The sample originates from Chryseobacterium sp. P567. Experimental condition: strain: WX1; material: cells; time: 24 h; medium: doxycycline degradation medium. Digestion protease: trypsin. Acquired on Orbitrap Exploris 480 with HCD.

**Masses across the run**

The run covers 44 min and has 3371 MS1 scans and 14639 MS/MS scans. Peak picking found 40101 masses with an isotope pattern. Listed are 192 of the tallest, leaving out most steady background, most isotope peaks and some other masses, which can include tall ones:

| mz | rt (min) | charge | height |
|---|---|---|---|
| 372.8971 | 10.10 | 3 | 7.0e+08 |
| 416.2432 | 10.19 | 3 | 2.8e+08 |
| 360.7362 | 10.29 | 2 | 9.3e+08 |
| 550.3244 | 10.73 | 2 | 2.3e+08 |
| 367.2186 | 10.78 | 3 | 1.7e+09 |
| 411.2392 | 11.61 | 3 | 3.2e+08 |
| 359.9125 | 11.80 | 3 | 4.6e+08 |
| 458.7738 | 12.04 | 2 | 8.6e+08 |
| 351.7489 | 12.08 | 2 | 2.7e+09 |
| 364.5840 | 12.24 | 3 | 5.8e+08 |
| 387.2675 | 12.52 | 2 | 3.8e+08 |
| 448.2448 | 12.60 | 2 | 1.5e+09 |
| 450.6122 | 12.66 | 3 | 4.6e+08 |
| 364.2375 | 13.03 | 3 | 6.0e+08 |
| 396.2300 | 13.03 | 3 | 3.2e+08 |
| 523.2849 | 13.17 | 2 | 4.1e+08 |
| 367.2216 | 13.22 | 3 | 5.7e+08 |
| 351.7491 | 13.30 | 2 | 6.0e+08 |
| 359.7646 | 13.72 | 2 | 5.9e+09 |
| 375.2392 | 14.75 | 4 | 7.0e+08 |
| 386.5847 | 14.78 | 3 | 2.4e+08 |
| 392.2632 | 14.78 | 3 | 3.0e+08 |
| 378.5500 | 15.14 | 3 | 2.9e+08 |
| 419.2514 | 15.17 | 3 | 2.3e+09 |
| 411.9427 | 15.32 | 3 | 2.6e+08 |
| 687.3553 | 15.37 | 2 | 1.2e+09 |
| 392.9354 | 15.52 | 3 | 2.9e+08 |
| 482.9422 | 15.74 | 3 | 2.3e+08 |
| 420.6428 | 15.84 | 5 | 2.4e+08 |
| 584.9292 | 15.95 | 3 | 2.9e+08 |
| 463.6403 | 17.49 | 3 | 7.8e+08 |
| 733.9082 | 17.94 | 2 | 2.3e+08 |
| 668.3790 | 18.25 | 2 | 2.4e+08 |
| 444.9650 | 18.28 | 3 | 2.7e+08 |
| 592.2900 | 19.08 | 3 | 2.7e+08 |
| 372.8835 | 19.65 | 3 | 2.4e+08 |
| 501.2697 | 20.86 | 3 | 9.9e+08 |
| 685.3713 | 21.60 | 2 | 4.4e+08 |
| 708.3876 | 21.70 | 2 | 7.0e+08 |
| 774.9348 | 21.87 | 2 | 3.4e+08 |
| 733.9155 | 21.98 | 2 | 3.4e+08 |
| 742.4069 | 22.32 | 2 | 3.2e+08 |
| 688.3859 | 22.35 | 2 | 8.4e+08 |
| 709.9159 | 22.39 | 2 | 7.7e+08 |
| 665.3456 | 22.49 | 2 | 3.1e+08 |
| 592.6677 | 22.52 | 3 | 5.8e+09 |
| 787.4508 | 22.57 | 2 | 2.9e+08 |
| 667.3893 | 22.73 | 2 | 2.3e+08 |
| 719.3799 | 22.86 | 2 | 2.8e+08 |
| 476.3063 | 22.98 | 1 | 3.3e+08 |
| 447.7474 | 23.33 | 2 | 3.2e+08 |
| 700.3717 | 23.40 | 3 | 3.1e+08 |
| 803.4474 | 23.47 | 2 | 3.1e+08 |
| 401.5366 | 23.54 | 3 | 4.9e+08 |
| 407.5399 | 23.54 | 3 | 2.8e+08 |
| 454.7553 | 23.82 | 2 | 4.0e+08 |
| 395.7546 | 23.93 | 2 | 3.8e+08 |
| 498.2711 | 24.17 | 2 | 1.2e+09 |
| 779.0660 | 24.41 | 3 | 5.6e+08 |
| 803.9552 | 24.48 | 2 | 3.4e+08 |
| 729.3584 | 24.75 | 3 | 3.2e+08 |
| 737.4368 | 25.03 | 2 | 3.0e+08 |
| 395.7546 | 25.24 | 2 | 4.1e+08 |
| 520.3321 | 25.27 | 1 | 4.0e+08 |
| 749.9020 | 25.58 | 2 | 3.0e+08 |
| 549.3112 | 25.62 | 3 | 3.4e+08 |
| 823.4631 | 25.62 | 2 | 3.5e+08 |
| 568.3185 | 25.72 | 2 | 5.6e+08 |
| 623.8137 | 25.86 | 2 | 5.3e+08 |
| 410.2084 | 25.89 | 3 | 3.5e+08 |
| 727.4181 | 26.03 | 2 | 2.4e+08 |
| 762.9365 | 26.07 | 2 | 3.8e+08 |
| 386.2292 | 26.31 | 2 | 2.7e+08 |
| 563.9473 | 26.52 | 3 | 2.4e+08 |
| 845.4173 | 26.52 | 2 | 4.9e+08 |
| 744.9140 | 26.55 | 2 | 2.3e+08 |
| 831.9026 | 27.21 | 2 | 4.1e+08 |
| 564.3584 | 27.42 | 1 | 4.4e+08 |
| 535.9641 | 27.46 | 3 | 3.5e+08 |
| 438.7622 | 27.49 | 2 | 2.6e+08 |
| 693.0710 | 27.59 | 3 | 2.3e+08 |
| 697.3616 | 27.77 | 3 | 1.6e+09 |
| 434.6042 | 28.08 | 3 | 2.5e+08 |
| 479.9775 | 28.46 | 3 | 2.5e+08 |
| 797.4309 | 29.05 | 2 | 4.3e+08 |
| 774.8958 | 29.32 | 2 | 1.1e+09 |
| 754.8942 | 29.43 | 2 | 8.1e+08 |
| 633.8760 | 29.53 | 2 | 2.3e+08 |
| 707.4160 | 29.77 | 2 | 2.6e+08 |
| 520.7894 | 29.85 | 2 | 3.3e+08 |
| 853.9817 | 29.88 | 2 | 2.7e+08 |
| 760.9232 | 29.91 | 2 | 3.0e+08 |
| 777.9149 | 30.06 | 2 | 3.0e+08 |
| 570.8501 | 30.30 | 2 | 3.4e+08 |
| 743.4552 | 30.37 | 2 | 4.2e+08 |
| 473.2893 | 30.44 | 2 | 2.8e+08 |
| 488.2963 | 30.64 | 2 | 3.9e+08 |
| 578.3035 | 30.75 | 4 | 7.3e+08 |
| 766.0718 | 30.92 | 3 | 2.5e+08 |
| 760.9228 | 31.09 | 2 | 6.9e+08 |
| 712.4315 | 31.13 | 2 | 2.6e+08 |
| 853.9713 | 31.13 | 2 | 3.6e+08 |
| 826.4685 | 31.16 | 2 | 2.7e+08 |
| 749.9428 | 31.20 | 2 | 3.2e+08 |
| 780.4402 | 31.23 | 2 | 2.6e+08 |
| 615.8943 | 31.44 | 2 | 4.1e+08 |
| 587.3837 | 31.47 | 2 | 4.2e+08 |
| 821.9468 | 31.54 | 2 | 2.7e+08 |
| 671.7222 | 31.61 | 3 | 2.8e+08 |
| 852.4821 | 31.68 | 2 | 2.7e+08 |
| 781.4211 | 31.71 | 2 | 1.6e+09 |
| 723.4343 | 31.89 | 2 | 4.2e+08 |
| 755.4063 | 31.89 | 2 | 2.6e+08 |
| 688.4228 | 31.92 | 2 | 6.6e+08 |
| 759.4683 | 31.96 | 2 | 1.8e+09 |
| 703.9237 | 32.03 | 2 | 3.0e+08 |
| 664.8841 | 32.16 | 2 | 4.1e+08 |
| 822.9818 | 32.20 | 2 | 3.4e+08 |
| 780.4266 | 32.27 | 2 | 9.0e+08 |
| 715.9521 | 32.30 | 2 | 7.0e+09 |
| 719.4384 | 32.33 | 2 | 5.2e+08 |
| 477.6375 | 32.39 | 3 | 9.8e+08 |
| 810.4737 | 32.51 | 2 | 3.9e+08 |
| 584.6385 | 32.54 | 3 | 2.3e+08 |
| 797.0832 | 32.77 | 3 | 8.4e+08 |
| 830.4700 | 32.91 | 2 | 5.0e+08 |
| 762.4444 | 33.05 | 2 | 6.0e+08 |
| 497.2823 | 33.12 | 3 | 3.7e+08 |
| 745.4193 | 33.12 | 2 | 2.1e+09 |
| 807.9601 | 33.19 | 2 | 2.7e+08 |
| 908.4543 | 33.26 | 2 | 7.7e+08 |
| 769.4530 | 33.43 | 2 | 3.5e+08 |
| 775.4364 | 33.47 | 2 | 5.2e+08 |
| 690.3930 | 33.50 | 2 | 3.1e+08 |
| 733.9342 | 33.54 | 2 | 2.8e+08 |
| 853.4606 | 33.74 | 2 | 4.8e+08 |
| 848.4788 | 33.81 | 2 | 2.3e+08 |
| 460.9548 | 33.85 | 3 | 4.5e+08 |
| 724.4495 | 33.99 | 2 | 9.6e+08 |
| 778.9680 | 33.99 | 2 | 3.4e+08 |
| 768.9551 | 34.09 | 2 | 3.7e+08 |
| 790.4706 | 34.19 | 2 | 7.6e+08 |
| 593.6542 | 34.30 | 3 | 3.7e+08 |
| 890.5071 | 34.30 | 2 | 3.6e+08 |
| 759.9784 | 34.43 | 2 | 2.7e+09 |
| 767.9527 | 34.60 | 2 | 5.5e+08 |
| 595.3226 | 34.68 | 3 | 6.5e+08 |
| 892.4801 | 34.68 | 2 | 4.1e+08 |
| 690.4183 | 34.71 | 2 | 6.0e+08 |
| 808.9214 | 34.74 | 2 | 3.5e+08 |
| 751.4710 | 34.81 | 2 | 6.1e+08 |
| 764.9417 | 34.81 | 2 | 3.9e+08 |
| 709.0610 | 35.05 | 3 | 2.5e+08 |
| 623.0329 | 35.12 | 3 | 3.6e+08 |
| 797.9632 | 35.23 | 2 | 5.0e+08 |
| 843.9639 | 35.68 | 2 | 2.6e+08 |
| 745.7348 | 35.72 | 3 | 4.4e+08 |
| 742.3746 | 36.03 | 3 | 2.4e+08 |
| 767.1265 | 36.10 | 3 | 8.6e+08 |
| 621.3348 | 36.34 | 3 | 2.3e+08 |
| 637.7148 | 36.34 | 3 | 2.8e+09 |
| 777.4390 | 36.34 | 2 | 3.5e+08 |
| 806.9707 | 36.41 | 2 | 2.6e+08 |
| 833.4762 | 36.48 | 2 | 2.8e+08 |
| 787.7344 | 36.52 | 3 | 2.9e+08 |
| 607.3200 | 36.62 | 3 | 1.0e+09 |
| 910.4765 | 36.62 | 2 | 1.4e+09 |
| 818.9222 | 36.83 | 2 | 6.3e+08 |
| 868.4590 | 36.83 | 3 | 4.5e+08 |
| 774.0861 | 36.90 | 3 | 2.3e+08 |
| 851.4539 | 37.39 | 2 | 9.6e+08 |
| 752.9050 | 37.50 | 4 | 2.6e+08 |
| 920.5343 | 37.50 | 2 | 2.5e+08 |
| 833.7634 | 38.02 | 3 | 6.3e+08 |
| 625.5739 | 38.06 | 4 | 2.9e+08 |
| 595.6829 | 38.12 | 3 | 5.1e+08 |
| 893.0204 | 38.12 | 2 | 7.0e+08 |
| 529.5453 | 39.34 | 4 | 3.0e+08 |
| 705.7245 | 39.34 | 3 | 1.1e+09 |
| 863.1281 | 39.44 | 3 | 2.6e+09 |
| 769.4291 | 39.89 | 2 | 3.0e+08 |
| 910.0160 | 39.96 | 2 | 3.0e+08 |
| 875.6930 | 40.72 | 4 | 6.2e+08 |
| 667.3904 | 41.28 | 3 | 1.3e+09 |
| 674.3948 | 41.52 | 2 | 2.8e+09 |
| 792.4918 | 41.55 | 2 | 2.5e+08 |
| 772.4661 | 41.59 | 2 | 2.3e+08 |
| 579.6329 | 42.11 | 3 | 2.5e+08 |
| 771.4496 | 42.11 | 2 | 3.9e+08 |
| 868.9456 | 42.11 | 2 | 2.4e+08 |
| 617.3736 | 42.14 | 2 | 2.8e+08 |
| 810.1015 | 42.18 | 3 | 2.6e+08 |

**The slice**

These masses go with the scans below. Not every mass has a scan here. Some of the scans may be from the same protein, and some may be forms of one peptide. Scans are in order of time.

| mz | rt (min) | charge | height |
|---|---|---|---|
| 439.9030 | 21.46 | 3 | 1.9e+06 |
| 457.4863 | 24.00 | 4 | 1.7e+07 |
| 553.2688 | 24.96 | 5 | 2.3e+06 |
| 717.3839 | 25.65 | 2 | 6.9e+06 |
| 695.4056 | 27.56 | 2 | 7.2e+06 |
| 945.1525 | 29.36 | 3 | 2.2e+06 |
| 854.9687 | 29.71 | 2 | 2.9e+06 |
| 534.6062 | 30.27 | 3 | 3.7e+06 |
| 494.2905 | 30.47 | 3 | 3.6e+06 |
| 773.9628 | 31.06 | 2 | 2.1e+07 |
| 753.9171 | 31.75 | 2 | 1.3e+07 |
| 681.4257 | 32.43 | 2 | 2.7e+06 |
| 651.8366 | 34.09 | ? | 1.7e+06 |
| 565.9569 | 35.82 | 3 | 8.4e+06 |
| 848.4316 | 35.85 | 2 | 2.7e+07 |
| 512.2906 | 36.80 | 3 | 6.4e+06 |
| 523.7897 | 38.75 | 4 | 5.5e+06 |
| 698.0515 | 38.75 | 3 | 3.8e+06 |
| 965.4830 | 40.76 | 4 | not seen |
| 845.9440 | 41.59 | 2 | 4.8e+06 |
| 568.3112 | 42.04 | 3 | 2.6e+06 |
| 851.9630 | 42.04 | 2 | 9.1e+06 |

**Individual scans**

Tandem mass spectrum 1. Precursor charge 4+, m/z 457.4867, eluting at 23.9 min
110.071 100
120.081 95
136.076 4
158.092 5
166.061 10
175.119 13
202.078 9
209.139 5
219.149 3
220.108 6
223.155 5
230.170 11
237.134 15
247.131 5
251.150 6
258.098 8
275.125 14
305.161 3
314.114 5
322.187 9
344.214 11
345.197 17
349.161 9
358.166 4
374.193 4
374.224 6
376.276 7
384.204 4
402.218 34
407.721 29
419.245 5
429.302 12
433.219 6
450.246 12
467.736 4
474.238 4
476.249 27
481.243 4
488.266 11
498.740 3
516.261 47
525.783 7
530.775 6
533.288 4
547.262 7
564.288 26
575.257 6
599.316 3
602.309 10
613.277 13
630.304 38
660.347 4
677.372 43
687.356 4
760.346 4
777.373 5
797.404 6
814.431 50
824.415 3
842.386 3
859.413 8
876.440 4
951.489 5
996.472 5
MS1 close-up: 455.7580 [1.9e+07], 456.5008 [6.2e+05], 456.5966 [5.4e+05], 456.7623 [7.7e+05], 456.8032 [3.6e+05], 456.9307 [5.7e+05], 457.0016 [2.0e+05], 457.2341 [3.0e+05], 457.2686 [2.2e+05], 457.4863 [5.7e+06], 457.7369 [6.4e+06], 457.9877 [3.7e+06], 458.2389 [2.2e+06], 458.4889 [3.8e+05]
ID: [+229.1629]-DGNNFVHHLNQFR (confidence 0.99)
Fragment assignments: 175.119 -> y1, 322.187 -> y2, 450.246 -> y3, 564.288 -> y4, 677.372 -> y5, 814.431 -> y6, 407.721 -> y6(2+), 951.489 -> y7, 476.249 -> y7(2+), 525.783 -> y8(2+), 599.316 -> y9(2+), 345.197 -> b1, 402.218 -> b2, 516.261 -> b3, 630.304 -> b4, 777.373 -> b5, 876.440 -> b6, 158.092 -> y1-NH3, 305.161 -> y2-NH3, 433.219 -> y3-NH3, 547.262 -> y4-NH3, 660.347 -> y5-NH3, 797.404 -> y6-NH3, 467.736 -> y7-NH3(2+), 384.204 -> b2-H2O, 613.277 -> b4-NH3, 760.346 -> b5-NH3, 859.413 -> b6-NH3, 996.472 -> b7-NH3, 498.740 -> b7-NH3(2+), 374.224 -> a2, 488.266 -> a3, 602.309 -> a4, 209.139 -> int VH-CO, 223.155 -> int HL-CO, 237.134 -> int VH, 247.131 -> int HH-CO, 251.150 -> int HL, 275.125 -> int HH, 374.193 -> int VHH, 110.071 -> imm H, 120.081 -> imm F, 230.170 -> intact tag

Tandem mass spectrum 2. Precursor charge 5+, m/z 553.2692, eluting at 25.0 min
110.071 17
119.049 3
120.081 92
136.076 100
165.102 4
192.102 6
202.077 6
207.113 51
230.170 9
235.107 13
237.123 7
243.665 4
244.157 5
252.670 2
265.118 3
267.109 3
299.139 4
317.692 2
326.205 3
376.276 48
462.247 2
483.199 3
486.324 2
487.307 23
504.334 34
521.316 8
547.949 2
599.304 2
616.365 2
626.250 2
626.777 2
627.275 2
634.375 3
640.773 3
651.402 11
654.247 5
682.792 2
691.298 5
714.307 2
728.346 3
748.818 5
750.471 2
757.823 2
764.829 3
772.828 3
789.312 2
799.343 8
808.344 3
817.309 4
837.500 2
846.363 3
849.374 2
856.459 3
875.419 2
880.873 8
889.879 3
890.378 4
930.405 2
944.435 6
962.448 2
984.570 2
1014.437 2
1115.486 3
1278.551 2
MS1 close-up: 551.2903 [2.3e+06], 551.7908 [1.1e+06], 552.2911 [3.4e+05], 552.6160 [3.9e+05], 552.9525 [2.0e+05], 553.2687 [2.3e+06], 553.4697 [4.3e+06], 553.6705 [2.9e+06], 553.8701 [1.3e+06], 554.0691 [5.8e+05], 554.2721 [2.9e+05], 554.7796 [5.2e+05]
ID: AYYTDQDGHPQVHHEFSVFQK[+229.1629] (confidence 0.90)
Fragment assignments: 376.276 -> y1, 504.334 -> y2, 252.670 -> y2(2+), 651.402 -> y3, 326.205 -> y3(2+), 750.471 -> y4, 837.500 -> y5, 984.570 -> y6, 856.459 -> y12(2+), 235.107 -> b2, 889.879 -> b15(2+), 486.324 -> y2-H2O, 487.307 -> y2-NH3, 244.157 -> y2-NH3(2+), 634.375 -> y3-NH3, 317.692 -> y3-NH3(2+), 880.873 -> b15-H2O(2+), 207.113 -> a2, 237.123 -> int YT-CO, 265.118 -> int YT, 267.109 -> int HE, 462.247 -> int HPQV, 599.304 -> int PQVHH, 728.346 -> int PQVHHE, 110.071 -> imm H, 120.081 -> imm F, 136.076 -> imm Y, 230.170 -> intact tag, 890.378 -> b15(2+) iso1

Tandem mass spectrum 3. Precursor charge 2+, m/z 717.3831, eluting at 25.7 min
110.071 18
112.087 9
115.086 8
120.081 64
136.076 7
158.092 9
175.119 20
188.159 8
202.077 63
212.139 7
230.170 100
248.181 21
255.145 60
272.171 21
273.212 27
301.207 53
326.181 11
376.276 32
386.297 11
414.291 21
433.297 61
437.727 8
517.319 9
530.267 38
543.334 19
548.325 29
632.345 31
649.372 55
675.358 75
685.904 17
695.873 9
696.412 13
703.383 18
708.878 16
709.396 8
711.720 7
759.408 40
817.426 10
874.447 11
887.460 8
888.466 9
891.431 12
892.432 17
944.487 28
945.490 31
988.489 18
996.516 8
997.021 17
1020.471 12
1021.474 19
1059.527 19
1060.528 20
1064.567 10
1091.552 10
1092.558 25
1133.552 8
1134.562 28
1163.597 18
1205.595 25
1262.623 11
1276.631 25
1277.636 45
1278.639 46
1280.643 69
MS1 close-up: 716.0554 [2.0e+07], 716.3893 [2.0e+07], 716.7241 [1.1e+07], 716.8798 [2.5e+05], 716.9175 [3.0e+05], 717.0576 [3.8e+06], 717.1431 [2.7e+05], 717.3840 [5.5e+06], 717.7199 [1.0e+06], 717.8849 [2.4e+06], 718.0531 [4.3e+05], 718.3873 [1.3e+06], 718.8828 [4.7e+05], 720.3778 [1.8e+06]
ID: [+229.1629]-AIETDAGGFAPR (confidence 0.99)
Fragment assignments: 175.119 -> y1, 272.171 -> y2, 675.358 -> y7, 891.431 -> y9, 1020.471 -> y10, 1133.552 -> y11, 301.207 -> b1, 414.291 -> b2, 543.334 -> b3, 759.408 -> b5, 887.460 -> b7, 944.487 -> b8, 1091.552 -> b9, 158.092 -> y1-NH3, 255.145 -> y2-NH3, 326.181 -> y3-NH3, 530.267 -> y5-NH3, 273.212 -> a1, 386.297 -> a2, 112.087 -> imm R-NH3, 120.081 -> imm F, 230.170 -> intact tag, 888.466 -> b7 iso1, 945.490 -> b8 iso1

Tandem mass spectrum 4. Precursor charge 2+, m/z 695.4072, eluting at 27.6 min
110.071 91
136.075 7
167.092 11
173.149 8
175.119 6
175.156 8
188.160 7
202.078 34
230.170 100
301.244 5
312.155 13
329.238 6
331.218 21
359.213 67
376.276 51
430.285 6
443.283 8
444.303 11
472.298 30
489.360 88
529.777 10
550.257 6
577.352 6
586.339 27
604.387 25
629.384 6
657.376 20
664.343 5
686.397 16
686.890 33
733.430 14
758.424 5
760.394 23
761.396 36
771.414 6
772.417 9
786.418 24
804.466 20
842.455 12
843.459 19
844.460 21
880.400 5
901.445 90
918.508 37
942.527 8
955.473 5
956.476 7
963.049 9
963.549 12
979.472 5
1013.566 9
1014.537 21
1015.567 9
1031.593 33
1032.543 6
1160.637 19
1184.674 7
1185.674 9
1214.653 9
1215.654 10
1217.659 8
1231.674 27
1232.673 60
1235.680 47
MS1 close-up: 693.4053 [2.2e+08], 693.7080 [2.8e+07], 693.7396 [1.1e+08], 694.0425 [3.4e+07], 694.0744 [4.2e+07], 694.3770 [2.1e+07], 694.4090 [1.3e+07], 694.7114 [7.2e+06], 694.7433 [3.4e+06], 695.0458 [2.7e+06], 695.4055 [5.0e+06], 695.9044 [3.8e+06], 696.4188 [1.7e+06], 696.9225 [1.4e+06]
ID: [+229.1629]-EINAEDLK[+229.1629] (confidence 0.90)
Fragment assignments: 376.276 -> y1, 489.360 -> y2, 604.387 -> y3, 733.430 -> y4, 804.466 -> y5, 918.508 -> y6, 1031.593 -> y7, 359.213 -> b1, 472.298 -> b2, 586.339 -> b3, 657.376 -> b4, 786.418 -> b5, 901.445 -> b6, 1014.537 -> b7, 331.218 -> a1, 444.303 -> a2, 629.384 -> a4, 758.424 -> a5, 686.397 -> prec-H2O(2+), 686.890 -> prec-NH3(2+), 230.170 -> intact tag

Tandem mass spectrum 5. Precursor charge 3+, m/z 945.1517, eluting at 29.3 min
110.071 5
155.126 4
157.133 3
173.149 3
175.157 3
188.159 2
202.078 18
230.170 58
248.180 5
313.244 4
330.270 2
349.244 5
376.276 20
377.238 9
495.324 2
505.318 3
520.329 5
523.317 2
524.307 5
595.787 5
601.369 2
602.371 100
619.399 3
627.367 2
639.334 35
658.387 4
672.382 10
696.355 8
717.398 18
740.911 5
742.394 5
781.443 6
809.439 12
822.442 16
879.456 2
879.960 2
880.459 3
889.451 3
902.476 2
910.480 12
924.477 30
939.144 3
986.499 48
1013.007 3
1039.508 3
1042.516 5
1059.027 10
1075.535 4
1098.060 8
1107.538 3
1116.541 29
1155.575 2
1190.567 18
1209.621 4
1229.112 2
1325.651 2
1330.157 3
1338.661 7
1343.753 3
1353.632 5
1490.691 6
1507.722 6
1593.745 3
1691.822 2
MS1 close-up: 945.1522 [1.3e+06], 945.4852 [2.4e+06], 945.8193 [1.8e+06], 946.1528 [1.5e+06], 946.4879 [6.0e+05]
ID: [+229.1629]-FFDGIHEDYHK[+229.1629]PGDDPEK[+229.1629] (confidence 0.99)
Fragment assignments: 376.276 -> y1, 505.318 -> y2, 602.371 -> y3, 717.398 -> y4, 889.451 -> y6, 986.499 -> y7, 1343.753 -> y8, 672.382 -> y8(2+), 740.911 -> y9(2+), 822.442 -> y10(2+), 879.960 -> y11(2+), 1013.007 -> y13(2+), 1098.060 -> y15(2+), 1155.575 -> y16(2+), 1229.112 -> y17(2+), 377.238 -> b1, 524.307 -> b2, 639.334 -> b3, 696.355 -> b4, 809.439 -> b5, 1075.535 -> b7, 1190.567 -> b8, 595.787 -> b8(2+), 1353.632 -> b9, 1490.691 -> b10, 924.477 -> b11(2+), 1059.027 -> b14(2+), 1116.541 -> b15(2+), 1107.538 -> b15-H2O(2+), 349.244 -> a1, 781.443 -> a5, 939.144 -> prec-H2O(3+), 495.324 -> int HK[+229.1629], 627.367 -> int K[+229.1629]PGD, 658.387 -> int YHK[+229.1629], 110.071 -> imm H, 230.170 -> intact tag, 880.459 -> y11(2+) iso1

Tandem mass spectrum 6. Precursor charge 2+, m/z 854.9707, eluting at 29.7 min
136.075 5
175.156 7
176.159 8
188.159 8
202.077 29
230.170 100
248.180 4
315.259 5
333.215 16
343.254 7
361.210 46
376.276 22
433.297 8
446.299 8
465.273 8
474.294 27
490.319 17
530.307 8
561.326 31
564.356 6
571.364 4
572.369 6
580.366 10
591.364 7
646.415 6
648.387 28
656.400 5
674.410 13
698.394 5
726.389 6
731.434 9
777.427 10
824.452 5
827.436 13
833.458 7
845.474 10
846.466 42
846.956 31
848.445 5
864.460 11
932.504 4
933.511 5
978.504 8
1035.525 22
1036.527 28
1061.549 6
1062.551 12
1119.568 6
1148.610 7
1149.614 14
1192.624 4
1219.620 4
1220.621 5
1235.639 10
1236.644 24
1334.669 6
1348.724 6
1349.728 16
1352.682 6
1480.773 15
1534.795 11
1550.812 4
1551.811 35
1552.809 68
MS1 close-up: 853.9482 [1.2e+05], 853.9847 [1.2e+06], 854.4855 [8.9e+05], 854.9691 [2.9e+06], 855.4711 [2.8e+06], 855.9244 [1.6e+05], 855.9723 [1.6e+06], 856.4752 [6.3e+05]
ID: [+229.1629]-MLSLGNSEGTGGK[+229.1629] (confidence 0.99)
Fragment assignments: 376.276 -> y1, 433.297 -> y2, 490.319 -> y3, 591.364 -> y4, 648.387 -> y5, 777.427 -> y6, 864.460 -> y7, 978.504 -> y8, 1035.525 -> y9, 1148.610 -> y10, 1235.639 -> y11, 1348.724 -> y12, 361.210 -> b1, 474.294 -> b2, 561.326 -> b3, 674.410 -> b4, 731.434 -> b5, 845.474 -> b6, 932.504 -> b7, 1061.549 -> b8, 1219.620 -> b10, 656.400 -> b4-H2O, 333.215 -> a1, 446.299 -> a2, 646.415 -> a4, 230.170 -> intact tag, 1036.527 -> y9 iso1, 1220.621 -> b10 iso1

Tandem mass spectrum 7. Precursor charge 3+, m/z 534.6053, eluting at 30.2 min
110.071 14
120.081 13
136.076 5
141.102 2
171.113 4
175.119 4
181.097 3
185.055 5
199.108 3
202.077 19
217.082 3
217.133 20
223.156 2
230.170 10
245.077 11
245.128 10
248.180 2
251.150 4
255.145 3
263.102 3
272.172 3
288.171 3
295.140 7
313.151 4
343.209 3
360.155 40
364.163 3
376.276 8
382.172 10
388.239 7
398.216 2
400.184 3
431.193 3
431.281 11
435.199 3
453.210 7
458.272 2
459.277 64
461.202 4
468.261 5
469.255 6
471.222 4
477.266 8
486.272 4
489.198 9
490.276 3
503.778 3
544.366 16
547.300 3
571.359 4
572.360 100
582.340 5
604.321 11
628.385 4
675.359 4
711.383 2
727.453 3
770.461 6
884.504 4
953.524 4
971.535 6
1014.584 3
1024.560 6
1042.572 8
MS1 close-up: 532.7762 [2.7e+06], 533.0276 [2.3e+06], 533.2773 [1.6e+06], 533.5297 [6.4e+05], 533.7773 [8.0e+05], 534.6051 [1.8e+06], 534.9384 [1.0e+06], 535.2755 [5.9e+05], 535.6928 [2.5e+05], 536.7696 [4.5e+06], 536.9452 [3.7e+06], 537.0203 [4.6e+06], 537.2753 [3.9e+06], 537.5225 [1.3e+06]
Relative to scan 3, this peptide measures about 168.04 Da heavier. Shared peaks include that scan's y1, y2 and y7. Moved by the same mass: scan 3's b1 to 469.255 (b4 here), b2 to 582.340 (b5 here), b3 to 711.383 (b6 here).
ID: HLFAIETDAGGFAPR (confidence 0.90)
Fragment assignments: 175.119 -> y1, 272.172 -> y2, 343.209 -> y3, 490.276 -> y4, 547.300 -> y5, 604.321 -> y6, 675.359 -> y7, 251.150 -> b2, 398.216 -> b3, 469.255 -> b4, 582.340 -> b5, 711.383 -> b6, 255.145 -> y2-NH3, 223.156 -> a2, 110.071 -> imm H, 120.081 -> imm F

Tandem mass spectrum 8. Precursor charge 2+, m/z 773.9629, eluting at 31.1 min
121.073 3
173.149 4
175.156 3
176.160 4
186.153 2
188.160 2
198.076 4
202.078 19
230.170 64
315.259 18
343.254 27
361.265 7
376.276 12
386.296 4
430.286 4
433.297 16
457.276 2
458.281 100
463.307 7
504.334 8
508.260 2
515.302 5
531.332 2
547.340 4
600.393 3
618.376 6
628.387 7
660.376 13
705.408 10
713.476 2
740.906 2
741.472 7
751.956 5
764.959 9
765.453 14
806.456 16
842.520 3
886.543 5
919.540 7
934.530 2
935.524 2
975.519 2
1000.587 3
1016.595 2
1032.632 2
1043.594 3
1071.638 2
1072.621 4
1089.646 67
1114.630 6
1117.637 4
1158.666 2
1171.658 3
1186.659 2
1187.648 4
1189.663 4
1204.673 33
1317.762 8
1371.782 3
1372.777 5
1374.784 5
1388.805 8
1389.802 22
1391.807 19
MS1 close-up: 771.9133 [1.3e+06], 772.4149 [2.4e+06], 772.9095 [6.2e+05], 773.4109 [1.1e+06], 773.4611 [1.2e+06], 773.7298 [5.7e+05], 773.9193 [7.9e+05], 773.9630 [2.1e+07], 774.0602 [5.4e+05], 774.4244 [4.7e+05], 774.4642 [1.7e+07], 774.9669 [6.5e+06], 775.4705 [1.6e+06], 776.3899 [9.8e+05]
ID: [+229.1629]-ISTEILNNGK[+229.1629] (confidence 0.95)
Fragment assignments: 376.276 -> y1, 433.297 -> y2, 547.340 -> y3, 1016.595 -> y7, 1117.637 -> y8, 1204.673 -> y9, 343.254 -> b1, 430.286 -> b2, 531.332 -> b3, 660.376 -> b4, 886.543 -> b6, 1000.587 -> b7, 1114.630 -> b8, 1171.658 -> b9, 1186.659 -> y9-H2O, 1187.648 -> y9-NH3, 315.259 -> a1, 764.959 -> prec-H2O(2+), 765.453 -> prec-NH3(2+), 230.170 -> intact tag

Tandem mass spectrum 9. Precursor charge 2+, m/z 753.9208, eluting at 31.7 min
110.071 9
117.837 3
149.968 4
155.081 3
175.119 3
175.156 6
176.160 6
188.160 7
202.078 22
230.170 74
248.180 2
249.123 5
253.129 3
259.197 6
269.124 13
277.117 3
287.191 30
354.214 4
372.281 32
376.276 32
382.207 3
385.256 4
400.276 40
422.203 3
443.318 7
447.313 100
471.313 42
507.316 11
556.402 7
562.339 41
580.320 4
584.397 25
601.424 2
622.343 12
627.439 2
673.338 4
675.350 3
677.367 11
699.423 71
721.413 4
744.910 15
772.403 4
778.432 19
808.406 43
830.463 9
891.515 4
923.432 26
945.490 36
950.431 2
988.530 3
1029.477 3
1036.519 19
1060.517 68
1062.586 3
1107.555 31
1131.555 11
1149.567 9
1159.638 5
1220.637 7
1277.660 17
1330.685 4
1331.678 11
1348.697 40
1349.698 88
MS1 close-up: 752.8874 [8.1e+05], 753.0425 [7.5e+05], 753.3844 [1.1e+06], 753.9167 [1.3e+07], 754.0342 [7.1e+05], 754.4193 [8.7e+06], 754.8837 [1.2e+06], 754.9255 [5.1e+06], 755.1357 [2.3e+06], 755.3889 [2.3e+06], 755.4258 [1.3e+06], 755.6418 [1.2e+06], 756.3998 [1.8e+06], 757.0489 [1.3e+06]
ID: [+229.1629]-GIALDMDDAK[+229.1629] (confidence 0.90)
Fragment assignments: 376.276 -> y1, 447.313 -> y2, 562.339 -> y3, 677.367 -> y4, 808.406 -> y5, 923.432 -> y6, 1036.519 -> y7, 1107.555 -> y8, 1220.637 -> y9, 287.191 -> b1, 400.276 -> b2, 471.313 -> b3, 584.397 -> b4, 699.423 -> b5, 830.463 -> b6, 945.490 -> b7, 1060.517 -> b8, 1131.555 -> b9, 259.197 -> a1, 372.281 -> a2, 443.318 -> a3, 556.402 -> a4, 744.910 -> prec-H2O(2+), 230.170 -> intact tag

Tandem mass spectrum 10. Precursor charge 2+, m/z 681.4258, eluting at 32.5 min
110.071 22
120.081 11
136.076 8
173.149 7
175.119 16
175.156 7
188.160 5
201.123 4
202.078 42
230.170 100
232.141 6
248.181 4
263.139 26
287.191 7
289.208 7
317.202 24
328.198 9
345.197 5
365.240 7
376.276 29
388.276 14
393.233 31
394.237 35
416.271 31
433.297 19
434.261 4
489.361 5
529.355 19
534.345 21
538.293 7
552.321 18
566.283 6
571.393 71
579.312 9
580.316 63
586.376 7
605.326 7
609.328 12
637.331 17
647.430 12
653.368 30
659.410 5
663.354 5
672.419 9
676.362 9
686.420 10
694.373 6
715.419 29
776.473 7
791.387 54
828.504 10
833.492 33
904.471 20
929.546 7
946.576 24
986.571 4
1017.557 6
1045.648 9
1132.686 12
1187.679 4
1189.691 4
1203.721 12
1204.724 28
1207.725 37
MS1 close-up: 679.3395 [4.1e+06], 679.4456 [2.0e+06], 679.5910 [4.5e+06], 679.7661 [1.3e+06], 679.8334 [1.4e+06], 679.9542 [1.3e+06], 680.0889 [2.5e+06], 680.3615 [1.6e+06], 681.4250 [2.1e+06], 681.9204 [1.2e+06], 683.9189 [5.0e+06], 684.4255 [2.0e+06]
ID: [+229.1629]-SVIGEITGK[+229.1629] (confidence 0.99)
Fragment assignments: 376.276 -> y1, 433.297 -> y2, 534.345 -> y3, 647.430 -> y4, 776.473 -> y5, 833.492 -> y6, 946.576 -> y7, 1045.648 -> y8, 317.202 -> b1, 416.271 -> b2, 529.355 -> b3, 586.376 -> b4, 715.419 -> b5, 828.504 -> b6, 929.546 -> b7, 986.571 -> b8, 289.208 -> a1, 388.276 -> a2, 672.419 -> prec-H2O(2+), 230.170 -> intact tag

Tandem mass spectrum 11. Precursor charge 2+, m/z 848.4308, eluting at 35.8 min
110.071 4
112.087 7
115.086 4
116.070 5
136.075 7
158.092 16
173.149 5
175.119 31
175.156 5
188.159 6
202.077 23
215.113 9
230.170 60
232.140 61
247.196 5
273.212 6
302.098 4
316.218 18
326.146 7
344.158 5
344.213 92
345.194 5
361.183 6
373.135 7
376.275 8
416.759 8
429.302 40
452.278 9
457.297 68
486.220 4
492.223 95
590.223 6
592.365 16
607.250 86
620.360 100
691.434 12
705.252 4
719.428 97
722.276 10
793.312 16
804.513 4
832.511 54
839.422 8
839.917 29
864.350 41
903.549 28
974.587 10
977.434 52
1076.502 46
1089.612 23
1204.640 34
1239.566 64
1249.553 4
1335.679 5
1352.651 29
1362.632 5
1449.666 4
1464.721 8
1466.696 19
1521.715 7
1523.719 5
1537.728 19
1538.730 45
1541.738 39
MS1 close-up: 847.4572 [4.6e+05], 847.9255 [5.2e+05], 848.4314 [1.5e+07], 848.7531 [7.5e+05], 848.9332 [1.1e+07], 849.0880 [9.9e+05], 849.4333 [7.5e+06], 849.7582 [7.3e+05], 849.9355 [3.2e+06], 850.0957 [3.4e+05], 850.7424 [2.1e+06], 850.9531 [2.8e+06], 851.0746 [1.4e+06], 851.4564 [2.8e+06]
ID: [+229.1629]-NLYVIAADDMEGR (confidence 0.99)
Fragment assignments: 175.119 -> y1, 232.140 -> y2, 361.183 -> y3, 492.223 -> y4, 607.250 -> y5, 722.276 -> y6, 793.312 -> y7, 864.350 -> y8, 977.434 -> y9, 1076.502 -> y10, 1239.566 -> y11, 1352.651 -> y12, 344.213 -> b1, 457.297 -> b2, 620.360 -> b3, 719.428 -> b4, 832.511 -> b5, 903.549 -> b6, 974.587 -> b7, 1089.612 -> b8, 1204.640 -> b9, 1335.679 -> b10, 1464.721 -> b11, 158.092 -> y1-NH3, 215.113 -> y2-NH3, 344.158 -> y3-NH3, 590.223 -> y5-NH3, 705.252 -> y6-NH3, 316.218 -> a1, 429.302 -> a2, 592.365 -> a3, 691.434 -> a4, 804.513 -> a5, 839.422 -> prec-H2O(2+), 839.917 -> prec-NH3(2+), 302.098 -> int ADD, 373.135 -> int AADD, 112.087 -> imm R-NH3, 136.075 -> imm Y, 230.170 -> intact tag

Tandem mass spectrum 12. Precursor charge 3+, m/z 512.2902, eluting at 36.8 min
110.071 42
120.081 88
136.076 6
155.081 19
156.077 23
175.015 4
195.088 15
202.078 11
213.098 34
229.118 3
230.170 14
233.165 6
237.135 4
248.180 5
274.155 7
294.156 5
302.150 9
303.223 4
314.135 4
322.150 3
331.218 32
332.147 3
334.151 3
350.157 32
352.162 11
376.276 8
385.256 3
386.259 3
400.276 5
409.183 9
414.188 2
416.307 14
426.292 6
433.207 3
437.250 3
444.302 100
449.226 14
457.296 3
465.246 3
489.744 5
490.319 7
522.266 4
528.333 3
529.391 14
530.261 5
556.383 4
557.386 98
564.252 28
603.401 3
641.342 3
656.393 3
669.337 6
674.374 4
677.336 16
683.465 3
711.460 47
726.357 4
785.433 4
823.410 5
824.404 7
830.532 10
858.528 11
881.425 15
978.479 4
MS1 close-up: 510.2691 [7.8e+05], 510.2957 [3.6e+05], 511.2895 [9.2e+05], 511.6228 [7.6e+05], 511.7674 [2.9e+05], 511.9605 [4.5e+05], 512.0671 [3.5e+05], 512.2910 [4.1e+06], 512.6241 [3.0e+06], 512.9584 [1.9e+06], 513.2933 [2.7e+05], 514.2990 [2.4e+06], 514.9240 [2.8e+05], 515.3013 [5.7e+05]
ID: [+229.1629]-TLLPGFIDVHGH (confidence 0.99)
Fragment assignments: 156.077 -> y1, 213.098 -> y2, 350.157 -> y3, 449.226 -> y4, 564.252 -> y5, 677.336 -> y6, 824.404 -> y7, 881.425 -> y8, 978.479 -> y9, 489.744 -> y9(2+), 331.218 -> b1, 444.302 -> b2, 557.386 -> b3, 711.460 -> b5, 858.528 -> b6, 195.088 -> y2-H2O, 332.147 -> y3-H2O, 426.292 -> b2-H2O, 303.223 -> a1, 416.307 -> a2, 529.391 -> a3, 683.465 -> a5, 830.532 -> a6, 155.081 -> int PG, 229.118 -> int ID, 237.135 -> int VH, 294.156 -> int VHG, 302.150 -> int PGF, 352.162 -> int DVH, 409.183 -> int DVHG, 433.207 -> int GFID, 465.246 -> int IDVH, 530.261 -> int PGFID, 110.071 -> imm H, 120.081 -> imm F, 230.170 -> intact tag

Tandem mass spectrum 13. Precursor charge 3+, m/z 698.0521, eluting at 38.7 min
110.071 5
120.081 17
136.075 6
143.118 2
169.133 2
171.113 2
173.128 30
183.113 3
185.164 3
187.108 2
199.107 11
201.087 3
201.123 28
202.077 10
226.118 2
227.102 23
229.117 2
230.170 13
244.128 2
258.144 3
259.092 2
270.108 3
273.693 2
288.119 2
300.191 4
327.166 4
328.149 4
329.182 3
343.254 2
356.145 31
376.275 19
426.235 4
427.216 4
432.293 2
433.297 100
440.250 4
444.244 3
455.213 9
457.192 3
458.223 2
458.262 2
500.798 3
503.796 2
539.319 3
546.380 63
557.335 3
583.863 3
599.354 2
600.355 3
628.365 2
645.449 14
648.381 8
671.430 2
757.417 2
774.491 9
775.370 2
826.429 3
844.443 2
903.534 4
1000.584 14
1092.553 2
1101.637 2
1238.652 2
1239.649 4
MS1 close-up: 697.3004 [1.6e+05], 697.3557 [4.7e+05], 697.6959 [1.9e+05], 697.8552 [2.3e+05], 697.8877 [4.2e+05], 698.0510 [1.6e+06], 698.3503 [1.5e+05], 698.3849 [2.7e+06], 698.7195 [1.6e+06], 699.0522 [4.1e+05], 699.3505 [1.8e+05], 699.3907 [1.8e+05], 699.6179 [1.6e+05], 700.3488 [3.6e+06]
ID: TVVSGIAESFTPEEVIGK[+229.1629] (confidence 0.99)
Fragment assignments: 376.275 -> y1, 433.297 -> y2, 546.380 -> y3, 273.693 -> y3(2+), 645.449 -> y4, 774.491 -> y5, 903.534 -> y6, 1000.584 -> y7, 500.798 -> y7(2+), 1101.637 -> y8, 201.123 -> b2, 300.191 -> b3, 444.244 -> b5, 628.365 -> b7, 844.443 -> b9, 1092.553 -> b11, 183.113 -> b2-H2O, 426.235 -> b5-H2O, 539.319 -> b6-H2O, 826.429 -> b9-H2O, 173.128 -> a2, 143.118 -> int GI-CO, 171.113 -> int GI, 187.108 -> int VS, 199.107 -> int TP, 201.087 -> int AE, 226.118 -> int VSG-H2O, 227.102 -> int PE, 229.117 -> int EV, 244.128 -> int VSG, 258.144 -> int SGI, 259.092 -> int EE, 270.108 -> int AES-H2O, 288.119 -> int AES, 328.149 -> int TPE, 329.182 -> int SGIA, 356.145 -> int PEE, 455.213 -> int PEEV, 457.192 -> int TPEE, 120.081 -> imm F, 230.170 -> intact tag

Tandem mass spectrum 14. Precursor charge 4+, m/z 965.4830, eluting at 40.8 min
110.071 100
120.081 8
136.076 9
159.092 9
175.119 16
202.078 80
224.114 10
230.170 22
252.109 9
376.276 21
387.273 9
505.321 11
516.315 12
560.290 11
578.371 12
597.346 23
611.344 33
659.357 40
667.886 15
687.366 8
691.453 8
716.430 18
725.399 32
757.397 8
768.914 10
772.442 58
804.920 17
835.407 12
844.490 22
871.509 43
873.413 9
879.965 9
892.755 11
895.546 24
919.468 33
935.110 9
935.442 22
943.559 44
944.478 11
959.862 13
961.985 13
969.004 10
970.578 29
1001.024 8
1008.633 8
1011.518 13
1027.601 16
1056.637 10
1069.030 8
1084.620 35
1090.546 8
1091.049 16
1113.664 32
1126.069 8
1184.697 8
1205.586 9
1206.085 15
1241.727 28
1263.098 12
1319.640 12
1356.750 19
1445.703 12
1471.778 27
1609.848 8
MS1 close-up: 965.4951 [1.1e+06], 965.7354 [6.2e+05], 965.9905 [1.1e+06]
ID: [+229.1629]-DQSVIVVGGHLDSWDVGEGAHDDGAGIVQSIEVLR (confidence 0.90)
Fragment assignments: 175.119 -> y1, 387.273 -> y3, 516.315 -> y4, 716.430 -> y6, 844.490 -> y7, 943.559 -> y8, 1056.637 -> y9, 1113.664 -> y10, 1184.697 -> y11, 1241.727 -> y12, 1356.750 -> y13, 1471.778 -> y14, 804.920 -> y15(2+), 961.985 -> y19(2+), 1011.518 -> y20(2+), 1069.030 -> y21(2+), 1205.586 -> y23(2+), 1263.098 -> y24(2+), 1319.640 -> y25(2+), 560.290 -> b3, 659.357 -> b4, 772.442 -> b5, 871.509 -> b6, 970.578 -> b7, 1027.601 -> b8, 1084.620 -> b9, 611.344 -> b10(2+), 667.886 -> b11(2+), 725.399 -> b12(2+), 768.914 -> b13(2+), 919.468 -> b15(2+), 969.004 -> b16(2+), 1090.546 -> b19(2+), 1126.069 -> b20(2+), 873.413 -> b23(3+), 935.110 -> b26(3+), 252.109 -> int GGH, 110.071 -> imm H, 159.092 -> imm W, 230.170 -> intact tag, 935.442 -> b26(3+) iso1, 1091.049 -> b19(2+) iso1, 1206.085 -> y23(2+) iso1

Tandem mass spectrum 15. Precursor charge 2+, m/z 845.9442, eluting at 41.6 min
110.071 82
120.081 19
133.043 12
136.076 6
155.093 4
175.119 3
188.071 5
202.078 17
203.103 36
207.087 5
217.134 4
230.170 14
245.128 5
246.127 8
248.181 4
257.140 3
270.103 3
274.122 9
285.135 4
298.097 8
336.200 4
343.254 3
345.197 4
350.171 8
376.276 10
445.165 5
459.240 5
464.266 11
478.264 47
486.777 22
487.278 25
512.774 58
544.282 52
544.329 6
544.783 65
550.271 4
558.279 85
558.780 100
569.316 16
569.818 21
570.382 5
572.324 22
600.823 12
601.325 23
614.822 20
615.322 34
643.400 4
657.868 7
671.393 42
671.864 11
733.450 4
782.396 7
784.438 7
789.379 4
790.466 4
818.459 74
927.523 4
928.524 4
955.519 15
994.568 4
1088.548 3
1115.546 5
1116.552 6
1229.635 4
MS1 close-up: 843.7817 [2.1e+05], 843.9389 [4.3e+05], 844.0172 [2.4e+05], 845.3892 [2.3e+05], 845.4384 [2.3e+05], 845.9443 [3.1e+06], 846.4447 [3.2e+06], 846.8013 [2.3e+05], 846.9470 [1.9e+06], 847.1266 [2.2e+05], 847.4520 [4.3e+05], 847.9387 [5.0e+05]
ID: [+229.1629]-DNIVFHC[+57.0215]IIFPS (confidence 0.99)
Fragment assignments: 203.103 -> y2, 350.171 -> y3, 345.197 -> b1, 459.240 -> b2, 572.324 -> b3, 671.393 -> b4, 818.459 -> b5, 955.519 -> b6, 478.264 -> b6(2+), 1115.546 -> b7, 558.279 -> b7(2+), 614.822 -> b8(2+), 544.329 -> a3, 643.400 -> a4, 790.466 -> a5, 927.523 -> a6, 217.134 -> int FP-CO, 245.128 -> int FP, 246.127 -> int C[+57.0215]I-CO, 257.140 -> int FH-CO, 270.103 -> int HC[+57.0215]-CO, 274.122 -> int C[+57.0215]I, 285.135 -> int FH, 298.097 -> int HC[+57.0215], 445.165 -> int FHC[+57.0215], 110.071 -> imm H, 120.081 -> imm F, 133.043 -> imm C(cam), 230.170 -> intact tag, 558.780 -> b7(2+) iso1, 928.524 -> a6 iso1, 1116.552 -> b7 iso1

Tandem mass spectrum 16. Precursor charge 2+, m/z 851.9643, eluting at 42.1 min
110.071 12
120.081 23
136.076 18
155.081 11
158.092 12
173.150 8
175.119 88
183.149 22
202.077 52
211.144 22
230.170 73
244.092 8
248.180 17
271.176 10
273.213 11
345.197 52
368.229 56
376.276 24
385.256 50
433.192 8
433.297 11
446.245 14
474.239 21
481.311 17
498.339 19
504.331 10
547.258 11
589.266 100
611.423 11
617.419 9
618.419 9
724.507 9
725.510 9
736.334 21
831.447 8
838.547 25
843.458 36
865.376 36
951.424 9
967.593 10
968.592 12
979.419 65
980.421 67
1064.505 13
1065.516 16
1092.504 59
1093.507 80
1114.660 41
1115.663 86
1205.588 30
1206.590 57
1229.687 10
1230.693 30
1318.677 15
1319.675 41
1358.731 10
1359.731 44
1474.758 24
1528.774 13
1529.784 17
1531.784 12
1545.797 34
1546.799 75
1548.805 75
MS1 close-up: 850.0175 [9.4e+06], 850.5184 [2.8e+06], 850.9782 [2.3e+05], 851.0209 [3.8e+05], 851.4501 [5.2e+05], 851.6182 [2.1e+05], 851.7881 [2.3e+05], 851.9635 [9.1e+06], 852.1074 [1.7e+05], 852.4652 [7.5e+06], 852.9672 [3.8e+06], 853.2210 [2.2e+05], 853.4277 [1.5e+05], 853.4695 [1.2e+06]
ID: [+229.1629]-DEDFENLILPLR (confidence 0.99)
Fragment assignments: 175.119 -> y1, 385.256 -> y3, 498.339 -> y4, 611.423 -> y5, 724.507 -> y6, 838.547 -> y7, 967.593 -> y8, 1114.660 -> y9, 1229.687 -> y10, 1358.731 -> y11, 345.197 -> b1, 474.239 -> b2, 589.266 -> b3, 736.334 -> b4, 865.376 -> b5, 979.419 -> b6, 1092.504 -> b7, 1205.588 -> b8, 1318.677 -> b9, 158.092 -> y1-NH3, 271.176 -> y2-NH3, 368.229 -> y3-NH3, 481.311 -> y4-NH3, 446.245 -> a2, 951.424 -> a6, 1064.505 -> a7, 843.458 -> prec-NH3(2+), 183.149 -> int LP-CO, 211.144 -> int LP, 244.092 -> int EN, 120.081 -> imm F, 230.170 -> intact tag, 980.421 -> b6 iso1, 1065.516 -> a7 iso1, 1093.507 -> b7 iso1

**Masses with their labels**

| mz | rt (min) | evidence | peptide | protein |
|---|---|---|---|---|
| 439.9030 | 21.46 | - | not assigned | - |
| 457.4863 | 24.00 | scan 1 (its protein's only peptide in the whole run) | [+229.1629]-DGNNFVHHLNQFR | DUF4919 domain-containing protein (A0A411DRS1) (rests on one peptide) |
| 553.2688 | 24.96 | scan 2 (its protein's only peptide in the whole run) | AYYTDQDGHPQVHHEFSVFQK[+229.1629] | YchJ family protein (A0A411DPC8) (rests on one peptide) |
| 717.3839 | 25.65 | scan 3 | [+229.1629]-AIETDAGGFAPR | Carboxypeptidase Q (A0A411DT47) |
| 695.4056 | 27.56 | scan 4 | [+229.1629]-EINAEDLK[+229.1629] | M28 family peptidase (A0A411DTE9) |
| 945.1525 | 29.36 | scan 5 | [+229.1629]-FFDGIHEDYHK[+229.1629]PGDDPEK[+229.1629] | M28 family peptidase (A0A411DTE9) |
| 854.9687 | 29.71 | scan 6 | [+229.1629]-MLSLGNSEGTGGK[+229.1629] | Carboxypeptidase Q (A0A411DT47) |
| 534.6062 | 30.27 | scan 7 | HLFAIETDAGGFAPR | Carboxypeptidase Q (A0A411DT47) |
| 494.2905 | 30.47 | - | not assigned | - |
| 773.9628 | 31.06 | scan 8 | [+229.1629]-ISTEILNNGK[+229.1629] | Carboxypeptidase Q (A0A411DT47) |
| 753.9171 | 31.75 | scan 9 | [+229.1629]-GIALDMDDAK[+229.1629] | Carboxypeptidase Q (A0A411DT47) |
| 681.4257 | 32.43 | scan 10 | [+229.1629]-SVIGEITGK[+229.1629] | Carboxypeptidase Q (A0A411DT47) |
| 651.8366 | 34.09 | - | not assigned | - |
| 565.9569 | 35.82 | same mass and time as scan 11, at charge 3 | [+229.1629]-NLYVIAADDMEGR | M28 family peptidase (A0A411DTE9) |
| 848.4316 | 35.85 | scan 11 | [+229.1629]-NLYVIAADDMEGR | M28 family peptidase (A0A411DTE9) |
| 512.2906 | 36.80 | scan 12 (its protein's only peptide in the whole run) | [+229.1629]-TLLPGFIDVHGH | Amidohydrolase (A0AAD1DU10) (rests on one peptide) |
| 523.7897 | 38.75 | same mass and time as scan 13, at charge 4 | TVVSGIAESFTPEEVIGK[+229.1629] | a variant or close relative of metG |
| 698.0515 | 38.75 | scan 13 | TVVSGIAESFTPEEVIGK[+229.1629] | a variant or close relative of metG |
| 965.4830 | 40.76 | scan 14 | [+229.1629]-DQSVIVVGGHLDSWDVGEGAHDDGAGIVQSIEVLR | Carboxypeptidase Q (A0A411DT47) |
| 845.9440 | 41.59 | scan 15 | [+229.1629]-DNIVFHC[+57.0215]IIFPS | metG |
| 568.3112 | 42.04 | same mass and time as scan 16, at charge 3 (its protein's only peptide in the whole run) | [+229.1629]-DEDFENLILPLR | O-methyltransferase (A0A411DHW4) (rests on one peptide) |
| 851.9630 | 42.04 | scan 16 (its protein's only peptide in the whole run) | [+229.1629]-DEDFENLILPLR | O-methyltransferase (A0A411DHW4) (rests on one peptide) |

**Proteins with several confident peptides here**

- Scans 3, 6, 7, 8, 9, 10 and 14: 7 peptides of Carboxypeptidase Q (EU348_21250, A0A411DT47, Chryseobacterium indologenes). These scans cover residues 30-39, 111-123, 257-265, 267-301 and 343-367 of its 452 residues.
- Scans 4, 5 and 11: 3 peptides of M28 family peptidase (EU348_21680, A0A411DTE9, Chryseobacterium indologenes). These scans cover residues 45-52, 54-66 and 297-314 of its 346 residues.
- Scans 13 and 15: 2 peptides of Methionine--tRNA ligase (metG, A0A411DLZ0, Chryseobacterium indologenes) or of its close relatives.